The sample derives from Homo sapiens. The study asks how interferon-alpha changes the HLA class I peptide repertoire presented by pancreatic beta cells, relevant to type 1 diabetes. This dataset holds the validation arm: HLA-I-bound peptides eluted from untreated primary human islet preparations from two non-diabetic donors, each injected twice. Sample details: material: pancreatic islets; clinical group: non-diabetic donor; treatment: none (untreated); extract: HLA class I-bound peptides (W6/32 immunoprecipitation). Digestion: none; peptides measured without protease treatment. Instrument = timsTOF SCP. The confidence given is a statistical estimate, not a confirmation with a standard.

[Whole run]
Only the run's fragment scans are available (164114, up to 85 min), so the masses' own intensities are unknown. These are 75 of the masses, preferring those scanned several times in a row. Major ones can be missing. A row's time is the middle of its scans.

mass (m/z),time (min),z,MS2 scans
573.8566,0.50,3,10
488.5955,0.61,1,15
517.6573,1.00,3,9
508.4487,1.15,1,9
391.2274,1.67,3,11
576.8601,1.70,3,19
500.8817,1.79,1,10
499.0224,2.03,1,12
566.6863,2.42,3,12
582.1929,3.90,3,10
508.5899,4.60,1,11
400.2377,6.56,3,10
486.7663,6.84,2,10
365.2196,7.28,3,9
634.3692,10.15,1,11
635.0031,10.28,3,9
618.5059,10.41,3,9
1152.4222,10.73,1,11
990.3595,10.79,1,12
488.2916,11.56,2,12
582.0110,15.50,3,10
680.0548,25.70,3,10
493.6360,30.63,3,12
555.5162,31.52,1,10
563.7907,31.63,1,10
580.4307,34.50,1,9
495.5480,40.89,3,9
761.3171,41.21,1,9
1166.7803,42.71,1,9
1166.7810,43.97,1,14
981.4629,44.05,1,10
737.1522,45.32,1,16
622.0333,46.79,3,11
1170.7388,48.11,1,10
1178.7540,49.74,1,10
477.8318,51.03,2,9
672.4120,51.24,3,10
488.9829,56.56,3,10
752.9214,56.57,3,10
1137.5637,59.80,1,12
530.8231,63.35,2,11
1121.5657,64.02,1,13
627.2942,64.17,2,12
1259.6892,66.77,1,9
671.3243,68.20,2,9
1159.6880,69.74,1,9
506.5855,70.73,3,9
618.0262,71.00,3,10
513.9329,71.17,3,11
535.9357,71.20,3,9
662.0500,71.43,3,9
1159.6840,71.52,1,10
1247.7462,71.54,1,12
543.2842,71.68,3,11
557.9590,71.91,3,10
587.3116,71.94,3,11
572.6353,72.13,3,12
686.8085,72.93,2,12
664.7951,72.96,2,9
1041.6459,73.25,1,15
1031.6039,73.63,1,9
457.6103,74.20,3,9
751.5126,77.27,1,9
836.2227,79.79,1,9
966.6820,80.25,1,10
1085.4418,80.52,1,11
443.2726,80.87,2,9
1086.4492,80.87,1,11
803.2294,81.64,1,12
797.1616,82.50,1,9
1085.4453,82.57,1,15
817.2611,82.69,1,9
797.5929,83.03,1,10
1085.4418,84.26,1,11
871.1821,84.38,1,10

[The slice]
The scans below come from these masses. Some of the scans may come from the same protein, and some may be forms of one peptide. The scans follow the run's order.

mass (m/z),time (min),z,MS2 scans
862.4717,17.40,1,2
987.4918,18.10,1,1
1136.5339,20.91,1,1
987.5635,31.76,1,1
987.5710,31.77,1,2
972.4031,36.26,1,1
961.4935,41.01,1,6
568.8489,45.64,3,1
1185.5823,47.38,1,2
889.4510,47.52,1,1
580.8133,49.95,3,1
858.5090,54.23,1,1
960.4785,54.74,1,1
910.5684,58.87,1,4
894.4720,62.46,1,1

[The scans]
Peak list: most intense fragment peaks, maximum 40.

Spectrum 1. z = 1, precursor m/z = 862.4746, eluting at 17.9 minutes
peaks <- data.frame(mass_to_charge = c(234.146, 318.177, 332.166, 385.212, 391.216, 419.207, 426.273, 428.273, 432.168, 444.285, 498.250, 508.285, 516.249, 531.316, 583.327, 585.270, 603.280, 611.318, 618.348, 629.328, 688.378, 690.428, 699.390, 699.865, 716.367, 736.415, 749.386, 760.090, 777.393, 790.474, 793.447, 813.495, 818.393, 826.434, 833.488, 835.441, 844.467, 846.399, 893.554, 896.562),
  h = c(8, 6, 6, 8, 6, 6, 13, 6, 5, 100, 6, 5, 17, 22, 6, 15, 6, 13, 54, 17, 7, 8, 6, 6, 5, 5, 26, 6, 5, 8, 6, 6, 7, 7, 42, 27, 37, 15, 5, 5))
Interpreted peaks:
m/z 234.146: y2 +SK
m/z 444.285: y4 +PL
m/z 531.316: y5 +S
m/z 618.348: y6 +S
m/z 749.386: y7 +M
m/z 332.166: b3 +IMS
m/z 516.249: b5 +SP
m/z 629.328: b6 +L
m/z 716.367: b7 +S
m/z 426.273: y4-H2O
m/z 498.250: b5-H2O
m/z 611.318: b6-H2O
m/z 688.378: a7
m/z 844.467: precursor-H2O
m/z 385.212: int SSPL
ID: IMSSPLSK 99%
From: Large ribosomal subunit protein uL24 (RPL26, P61254) (or a close relative)

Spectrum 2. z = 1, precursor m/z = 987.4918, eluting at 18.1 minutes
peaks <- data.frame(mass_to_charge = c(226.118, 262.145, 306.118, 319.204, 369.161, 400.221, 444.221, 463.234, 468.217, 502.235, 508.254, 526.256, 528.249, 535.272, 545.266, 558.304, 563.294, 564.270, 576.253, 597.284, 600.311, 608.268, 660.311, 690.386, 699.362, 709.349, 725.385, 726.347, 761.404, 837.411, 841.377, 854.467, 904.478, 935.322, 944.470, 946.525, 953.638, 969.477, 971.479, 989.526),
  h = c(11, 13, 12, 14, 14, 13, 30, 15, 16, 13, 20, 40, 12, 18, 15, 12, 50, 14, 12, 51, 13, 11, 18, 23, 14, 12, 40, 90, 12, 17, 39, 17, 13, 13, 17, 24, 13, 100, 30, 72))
Interpreted peaks:
m/z 262.145: y2 +DK
m/z 526.256: y4 +TY
m/z 597.284: y5 +A
m/z 725.385: y6 +K
m/z 563.294: b5
m/z 726.347: b6 +Y
m/z 841.377: b7 +D
m/z 508.254: y4-H2O
m/z 444.221: b4-H2O
m/z 545.266: b5-H2O
m/z 969.477: precursor-H2O
ID: FDKATYDK 99%
From: Small ribosomal subunit protein eS25 (RPS25, P62851)

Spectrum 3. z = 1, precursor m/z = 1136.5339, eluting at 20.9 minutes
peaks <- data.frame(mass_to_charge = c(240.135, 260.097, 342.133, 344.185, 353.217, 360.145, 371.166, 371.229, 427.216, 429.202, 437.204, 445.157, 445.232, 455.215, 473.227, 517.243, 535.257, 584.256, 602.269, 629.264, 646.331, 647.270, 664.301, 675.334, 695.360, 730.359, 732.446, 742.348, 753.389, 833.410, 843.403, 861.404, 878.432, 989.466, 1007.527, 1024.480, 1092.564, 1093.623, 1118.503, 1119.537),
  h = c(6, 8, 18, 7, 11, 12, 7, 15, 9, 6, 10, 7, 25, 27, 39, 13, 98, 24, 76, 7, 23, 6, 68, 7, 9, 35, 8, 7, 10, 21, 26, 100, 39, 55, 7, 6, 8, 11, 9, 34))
Interpreted peaks:
m/z 535.257: y4
m/z 664.301: y5 +E
m/z 878.432: y7 +TI
m/z 360.145: b3 +EET
m/z 473.227: b4 +I
m/z 602.269: b5 +E
m/z 730.359: b6 +K
m/z 861.404: b7 +M
m/z 989.466: b8 +Q
m/z 517.243: y4-H2O
m/z 647.270: y5-NH3
m/z 455.215: b4-H2O
m/z 584.256: b5-H2O
m/z 843.403: b7-H2O
m/z 445.232: a4
m/z 833.410: a7
m/z 1118.503: precursor-H2O
m/z 344.185: int ETI
m/z 353.217: int IEK-H2O
m/z 371.229: int IEK
ID: EETIEKMQE 99%
From: Large ribosomal subunit protein uL24 (RPL26, P61254)

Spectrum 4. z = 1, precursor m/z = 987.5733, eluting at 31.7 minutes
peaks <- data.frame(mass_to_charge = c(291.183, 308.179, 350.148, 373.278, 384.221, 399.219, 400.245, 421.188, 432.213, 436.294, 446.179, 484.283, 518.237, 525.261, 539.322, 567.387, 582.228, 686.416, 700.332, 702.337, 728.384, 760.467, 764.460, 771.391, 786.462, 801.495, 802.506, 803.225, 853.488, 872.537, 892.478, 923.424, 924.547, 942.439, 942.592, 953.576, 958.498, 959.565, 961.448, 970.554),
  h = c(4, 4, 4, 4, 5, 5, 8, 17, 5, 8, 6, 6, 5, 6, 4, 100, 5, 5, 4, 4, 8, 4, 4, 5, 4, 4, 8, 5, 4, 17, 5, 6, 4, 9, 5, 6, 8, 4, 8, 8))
Interpreted peaks:
m/z 373.278: y3 +LKI
m/z 567.387: y5 +PP
m/z 801.495: y7 +PH
m/z 872.537: y8 +A
m/z 421.188: b4
m/z 518.237: b5 +P
m/z 728.384: b7 +PL
m/z 970.554: precursor-NH3
m/z 436.294: int PPLK
ID: DAPHPPLKI 99%
From: Ornithine decarboxylase antizyme 1 (OAZ1, P54368)

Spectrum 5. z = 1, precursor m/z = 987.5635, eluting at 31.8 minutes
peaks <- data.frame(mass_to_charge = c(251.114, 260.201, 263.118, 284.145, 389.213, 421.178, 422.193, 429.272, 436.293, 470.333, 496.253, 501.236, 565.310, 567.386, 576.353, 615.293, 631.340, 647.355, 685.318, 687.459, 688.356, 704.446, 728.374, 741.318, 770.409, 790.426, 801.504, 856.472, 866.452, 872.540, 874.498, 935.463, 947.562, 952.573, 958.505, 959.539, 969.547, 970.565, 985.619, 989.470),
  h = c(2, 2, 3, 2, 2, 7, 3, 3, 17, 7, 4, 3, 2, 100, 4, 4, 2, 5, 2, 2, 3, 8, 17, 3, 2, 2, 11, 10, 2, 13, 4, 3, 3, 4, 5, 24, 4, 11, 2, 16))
The same precursor as scan 4 and at about the same time. The peaks in common include scan 4's b4, b7, y5, y7 and y8.
Interpreted peaks:
m/z 260.201: y2 +KI
m/z 470.333: y4 +PL
m/z 567.386: y5 +P
m/z 704.446: y6 +H
m/z 801.504: y7 +P
m/z 872.540: y8 +A
m/z 421.178: b4
m/z 615.293: b6 +PP
m/z 728.374: b7 +L
m/z 856.472: b8 +K
m/z 969.547: precursor-H2O
m/z 436.293: int PPLK
ID: DAPHPPLKI 99%
From: Ornithine decarboxylase antizyme 1 (OAZ1, P54368)

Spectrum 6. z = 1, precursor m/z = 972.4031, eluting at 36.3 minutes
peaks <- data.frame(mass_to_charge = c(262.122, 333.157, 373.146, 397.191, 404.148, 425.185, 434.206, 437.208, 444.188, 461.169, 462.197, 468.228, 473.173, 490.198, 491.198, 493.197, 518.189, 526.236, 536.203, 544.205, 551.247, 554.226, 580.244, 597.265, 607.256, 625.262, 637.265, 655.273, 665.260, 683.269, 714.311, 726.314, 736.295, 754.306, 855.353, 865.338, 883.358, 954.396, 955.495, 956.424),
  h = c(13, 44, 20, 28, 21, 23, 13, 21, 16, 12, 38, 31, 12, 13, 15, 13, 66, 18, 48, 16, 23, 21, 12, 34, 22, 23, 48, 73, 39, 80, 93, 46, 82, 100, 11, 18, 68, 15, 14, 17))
Interpreted peaks:
m/z 437.208: y4
m/z 551.247: y6 +GG
m/z 714.311: y7 +Y
m/z 536.203: b5
m/z 683.269: b6 +F
m/z 754.306: b7 +A
m/z 461.169: b4-H2O
m/z 518.189: b5-H2O
m/z 665.260: b6-H2O
m/z 736.295: b7-H2O
m/z 865.338: b8-H2O
m/z 655.273: a6
m/z 726.314: a7
m/z 262.122: int GGF
m/z 333.157: int GGFA
m/z 425.185: int YGGF
ID: EEYGGFAEA 99%
From: Spermatogenesis-associated protein 20 (SPATA20, Q8TB22)

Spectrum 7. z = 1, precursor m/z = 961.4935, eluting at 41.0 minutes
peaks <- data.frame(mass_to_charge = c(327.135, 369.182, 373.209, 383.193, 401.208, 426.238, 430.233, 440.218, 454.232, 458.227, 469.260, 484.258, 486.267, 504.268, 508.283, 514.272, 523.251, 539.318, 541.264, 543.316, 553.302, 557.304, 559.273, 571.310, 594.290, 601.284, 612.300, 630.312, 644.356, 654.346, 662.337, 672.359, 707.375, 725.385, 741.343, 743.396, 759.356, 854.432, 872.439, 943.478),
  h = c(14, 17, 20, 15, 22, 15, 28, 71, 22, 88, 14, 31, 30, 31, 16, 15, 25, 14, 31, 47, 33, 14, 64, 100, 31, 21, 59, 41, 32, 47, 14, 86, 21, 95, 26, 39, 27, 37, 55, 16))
Interpreted peaks:
m/z 504.268: y5
m/z 662.337: y7 +SA
m/z 458.227: b5
m/z 571.310: b6 +L
m/z 672.359: b7 +T
m/z 743.396: b8 +A
m/z 872.439: b9 +E
m/z 440.218: b5-H2O
m/z 553.302: b6-H2O
m/z 654.346: b7-H2O
m/z 725.385: b8-H2O
m/z 854.432: b9-H2O
m/z 430.233: a5
m/z 543.316: a6
m/z 644.356: a7
m/z 943.478: precursor-H2O
m/z 373.209: int SALT
m/z 401.208: int EISA
ID: GEISALTAEA 99%
From: DNA-binding protein inhibitor ID-1 (ID1, P41134)

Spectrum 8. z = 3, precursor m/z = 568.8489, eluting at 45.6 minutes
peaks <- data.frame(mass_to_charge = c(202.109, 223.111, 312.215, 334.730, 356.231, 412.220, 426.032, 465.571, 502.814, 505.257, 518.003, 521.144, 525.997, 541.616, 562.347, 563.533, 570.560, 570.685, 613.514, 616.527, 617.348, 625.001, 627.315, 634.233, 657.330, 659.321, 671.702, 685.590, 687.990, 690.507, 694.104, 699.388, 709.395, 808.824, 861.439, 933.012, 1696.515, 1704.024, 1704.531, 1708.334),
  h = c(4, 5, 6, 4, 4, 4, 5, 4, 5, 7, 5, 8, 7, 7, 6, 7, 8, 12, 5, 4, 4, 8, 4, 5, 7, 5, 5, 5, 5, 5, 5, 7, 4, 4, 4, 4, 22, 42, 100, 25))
Interpreted peaks: nothing assigned
ID: unidentified

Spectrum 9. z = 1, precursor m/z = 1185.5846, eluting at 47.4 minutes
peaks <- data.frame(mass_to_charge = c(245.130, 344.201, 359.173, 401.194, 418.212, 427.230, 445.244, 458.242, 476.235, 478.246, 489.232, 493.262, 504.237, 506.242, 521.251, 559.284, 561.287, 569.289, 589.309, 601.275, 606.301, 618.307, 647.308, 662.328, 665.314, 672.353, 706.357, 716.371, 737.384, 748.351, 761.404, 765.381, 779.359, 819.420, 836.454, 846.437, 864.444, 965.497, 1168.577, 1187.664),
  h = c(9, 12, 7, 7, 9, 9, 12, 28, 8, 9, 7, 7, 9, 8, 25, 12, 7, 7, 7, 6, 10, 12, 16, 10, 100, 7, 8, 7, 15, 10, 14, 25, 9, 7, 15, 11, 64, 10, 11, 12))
Interpreted peaks:
m/z 665.314: y6
m/z 779.359: y7 +N
m/z 521.251: b4
m/z 618.307: b5 +P
m/z 765.381: b6 +F
m/z 864.444: b7 +V
m/z 965.497: b8 +T
m/z 647.308: y6-H2O
m/z 601.275: b5-NH3
m/z 748.351: b6-NH3
m/z 846.437: b7-H2O
m/z 493.262: a4
m/z 737.384: a6
m/z 836.454: a7
m/z 245.130: int PF
m/z 344.201: int PFV
m/z 359.173: int FNP
m/z 445.244: int PFVT
m/z 458.242: int NPFV
m/z 506.242: int FNPF
ID: MKFNPFVTSD 99%
From: Large ribosomal subunit protein uL24 (RPL26, P61254) (or a close relative)

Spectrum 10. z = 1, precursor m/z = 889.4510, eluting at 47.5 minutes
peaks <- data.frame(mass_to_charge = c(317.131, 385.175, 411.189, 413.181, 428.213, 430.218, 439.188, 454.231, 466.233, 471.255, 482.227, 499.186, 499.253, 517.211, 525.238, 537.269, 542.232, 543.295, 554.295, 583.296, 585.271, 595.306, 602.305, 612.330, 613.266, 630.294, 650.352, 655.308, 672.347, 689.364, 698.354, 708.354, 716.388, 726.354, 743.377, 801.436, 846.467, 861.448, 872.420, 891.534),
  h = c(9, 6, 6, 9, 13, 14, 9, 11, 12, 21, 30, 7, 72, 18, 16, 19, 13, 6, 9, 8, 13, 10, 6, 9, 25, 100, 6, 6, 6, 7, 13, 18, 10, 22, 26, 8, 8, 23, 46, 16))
Interpreted peaks:
m/z 689.364: y7
m/z 428.213: b4
m/z 499.253: b5 +A
m/z 630.294: b6 +M
m/z 743.377: b7 +L
m/z 672.347: y7-NH3
m/z 411.189: b4-NH3
m/z 482.227: b5-NH3
m/z 613.266: b6-NH3
m/z 726.354: b7-NH3
m/z 471.255: a5
m/z 602.305: a6
m/z 872.420: precursor-NH3
m/z 317.131: int NAM
m/z 430.218: int LNAM
ID: AELNAMLGA 99%
From: Beta-2-syntrophin (SNTB2, Q13425)

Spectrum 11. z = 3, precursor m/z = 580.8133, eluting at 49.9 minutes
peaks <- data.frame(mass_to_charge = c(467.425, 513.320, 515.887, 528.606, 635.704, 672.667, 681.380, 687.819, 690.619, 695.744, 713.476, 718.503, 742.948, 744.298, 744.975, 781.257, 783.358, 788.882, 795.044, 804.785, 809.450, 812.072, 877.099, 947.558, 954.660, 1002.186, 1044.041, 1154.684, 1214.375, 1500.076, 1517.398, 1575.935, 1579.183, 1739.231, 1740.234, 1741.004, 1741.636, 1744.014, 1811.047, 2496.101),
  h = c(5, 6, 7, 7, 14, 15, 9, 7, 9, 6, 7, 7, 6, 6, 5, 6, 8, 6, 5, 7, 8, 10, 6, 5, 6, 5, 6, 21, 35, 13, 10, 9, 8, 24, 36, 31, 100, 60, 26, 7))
Interpreted peaks: nothing assigned
ID: not identified

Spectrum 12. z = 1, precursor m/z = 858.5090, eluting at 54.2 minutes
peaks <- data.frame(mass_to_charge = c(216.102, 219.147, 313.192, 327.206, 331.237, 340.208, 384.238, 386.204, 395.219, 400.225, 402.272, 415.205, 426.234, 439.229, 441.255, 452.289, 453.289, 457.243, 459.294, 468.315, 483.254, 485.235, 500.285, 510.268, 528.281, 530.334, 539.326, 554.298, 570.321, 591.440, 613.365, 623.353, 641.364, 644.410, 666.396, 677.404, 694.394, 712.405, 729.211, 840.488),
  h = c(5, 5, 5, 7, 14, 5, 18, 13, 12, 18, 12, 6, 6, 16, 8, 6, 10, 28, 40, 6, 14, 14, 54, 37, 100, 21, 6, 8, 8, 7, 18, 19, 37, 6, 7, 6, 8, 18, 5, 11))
Interpreted peaks:
m/z 331.237: y3 +LAK
m/z 402.272: y4 +A
m/z 459.294: y5 +G
m/z 530.334: y6 +A
m/z 216.102: b3 +SGA
m/z 400.225: b5 +LA
m/z 457.243: b6 +G
m/z 528.281: b7 +A
m/z 641.364: b8 +L
m/z 712.405: b9 +A
m/z 439.229: b6-H2O
m/z 510.268: b7-H2O
m/z 623.353: b8-H2O
m/z 694.394: b9-H2O
m/z 500.285: a7
m/z 613.365: a8
m/z 840.488: precursor-H2O
m/z 313.192: int GALA
ID: SGALAGALAK 99%
From: Mitochondrial coenzyme A transporter SLC25A42 (SLC25A42, Q86VD7)

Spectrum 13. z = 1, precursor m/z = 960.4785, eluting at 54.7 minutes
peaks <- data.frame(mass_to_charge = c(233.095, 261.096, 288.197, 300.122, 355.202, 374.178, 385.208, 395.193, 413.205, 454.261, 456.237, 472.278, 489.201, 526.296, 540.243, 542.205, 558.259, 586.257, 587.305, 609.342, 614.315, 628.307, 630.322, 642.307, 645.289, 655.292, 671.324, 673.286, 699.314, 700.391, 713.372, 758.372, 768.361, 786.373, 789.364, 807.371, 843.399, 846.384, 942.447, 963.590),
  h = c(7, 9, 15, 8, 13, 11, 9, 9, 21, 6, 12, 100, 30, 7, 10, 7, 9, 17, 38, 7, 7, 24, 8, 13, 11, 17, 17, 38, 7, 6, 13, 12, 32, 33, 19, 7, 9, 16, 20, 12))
Interpreted peaks:
m/z 288.197: y3 +LGV
m/z 472.278: y5 +PS
m/z 587.305: y6 +D
m/z 700.391: y7 +I
m/z 261.096: b2 +ME
m/z 374.178: b3 +I
m/z 489.201: b4 +D
m/z 586.257: b5 +P
m/z 673.286: b6 +S
m/z 786.373: b7 +L
m/z 843.399: b8 +G
m/z 454.261: y5-H2O
m/z 655.292: b6-H2O
m/z 768.361: b7-H2O
m/z 233.095: a2
m/z 558.259: a5
m/z 645.289: a6
m/z 758.372: a7
m/z 942.447: precursor-H2O
m/z 300.122: int DPS
m/z 355.202: int PSLG
m/z 413.205: int IDPS
ID: MEIDPSLGV 99%
From: ATPase GET3 (GET3, O43681)

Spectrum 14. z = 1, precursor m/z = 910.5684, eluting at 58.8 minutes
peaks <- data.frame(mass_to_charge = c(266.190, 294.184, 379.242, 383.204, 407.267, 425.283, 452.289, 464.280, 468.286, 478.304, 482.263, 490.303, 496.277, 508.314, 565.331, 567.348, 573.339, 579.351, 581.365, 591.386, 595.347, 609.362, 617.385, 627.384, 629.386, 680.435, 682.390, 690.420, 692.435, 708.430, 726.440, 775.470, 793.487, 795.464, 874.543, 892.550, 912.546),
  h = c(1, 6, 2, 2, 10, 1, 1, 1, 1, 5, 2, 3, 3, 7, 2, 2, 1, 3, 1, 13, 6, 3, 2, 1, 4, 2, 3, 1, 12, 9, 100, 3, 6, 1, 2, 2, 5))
Interpreted peaks:
m/z 629.386: y6
m/z 726.440: y7 +P
m/z 478.304: b5
m/z 591.386: b6 +L
m/z 692.435: b7 +T
m/z 793.487: b8 +T
m/z 708.430: y7-H2O
m/z 775.470: b8-H2O
m/z 892.550: precursor-H2O
m/z 294.184: int PPV
m/z 407.267: int LPPV
m/z 508.314: int PPVLT
m/z 609.362: int PPVLTT
ID: ALPPVLTTV 99%
From: La-related protein 1 (LARP1, Q6PKG0)

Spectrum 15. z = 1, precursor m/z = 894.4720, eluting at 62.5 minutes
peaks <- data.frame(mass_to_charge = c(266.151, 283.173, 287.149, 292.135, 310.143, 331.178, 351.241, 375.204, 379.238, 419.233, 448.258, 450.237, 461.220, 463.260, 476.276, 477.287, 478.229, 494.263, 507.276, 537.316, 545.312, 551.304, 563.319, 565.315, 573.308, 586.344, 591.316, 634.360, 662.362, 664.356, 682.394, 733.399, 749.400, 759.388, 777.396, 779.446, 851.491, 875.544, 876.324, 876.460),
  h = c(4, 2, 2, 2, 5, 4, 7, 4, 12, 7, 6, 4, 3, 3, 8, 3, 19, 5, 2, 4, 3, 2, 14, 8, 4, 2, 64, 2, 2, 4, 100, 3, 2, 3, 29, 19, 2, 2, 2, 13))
Interpreted peaks:
m/z 682.394: y6
m/z 779.446: y7 +P
m/z 310.143: b3 +DPP
m/z 478.229: b5 +PA
m/z 591.316: b6 +I
m/z 777.396: b7 +W
m/z 573.308: b6-H2O
m/z 759.388: b7-H2O
m/z 450.237: a5
m/z 563.319: a6
m/z 749.400: a7
m/z 876.460: precursor-H2O
m/z 266.151: int PPA
m/z 379.238: int PPAI
m/z 565.315: int PPAIW
m/z 662.362: int PPPAIW
ID: DPPPAIWV 99%
From: WD repeat-containing protein 48 (WDR48, Q8TAF3)

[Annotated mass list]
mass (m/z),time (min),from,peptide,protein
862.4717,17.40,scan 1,IMSSPLSK,RPL26 (or a close relative)
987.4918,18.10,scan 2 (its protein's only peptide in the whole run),FDKATYDK,RPS25 (rests on one peptide)
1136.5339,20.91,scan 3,EETIEKMQE,RPL26
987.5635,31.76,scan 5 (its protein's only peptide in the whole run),DAPHPPLKI,OAZ1 (rests on one peptide)
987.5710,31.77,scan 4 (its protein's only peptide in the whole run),DAPHPPLKI,OAZ1 (rests on one peptide)
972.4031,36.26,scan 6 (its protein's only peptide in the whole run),EEYGGFAEA,SPATA20 (rests on one peptide)
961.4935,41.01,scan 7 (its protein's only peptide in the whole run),GEISALTAEA,ID1 (rests on one peptide)
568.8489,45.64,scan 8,no label,-
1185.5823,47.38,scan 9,MKFNPFVTSD,RPL26 (or a close relative)
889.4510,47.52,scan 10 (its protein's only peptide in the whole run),AELNAMLGA,SNTB2 (rests on one peptide)
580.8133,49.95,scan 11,no label,-
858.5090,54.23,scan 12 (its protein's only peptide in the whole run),SGALAGALAK,SLC25A42 (rests on one peptide)
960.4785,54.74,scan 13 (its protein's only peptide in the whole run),MEIDPSLGV,GET3 (rests on one peptide)
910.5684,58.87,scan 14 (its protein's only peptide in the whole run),ALPPVLTTV,LARP1 (rests on one peptide)
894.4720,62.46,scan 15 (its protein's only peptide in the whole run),DPPPAIWV,WDR48 (rests on one peptide)

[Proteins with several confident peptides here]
- Scans 1, 3 and 9: 3 peptides of Large ribosomal subunit protein uL24 (RPL26, P61254). These scans cover residues 1-10, 29-36 and 137-145 of its 145 residues. 2 of the peptides could also come from a close relative.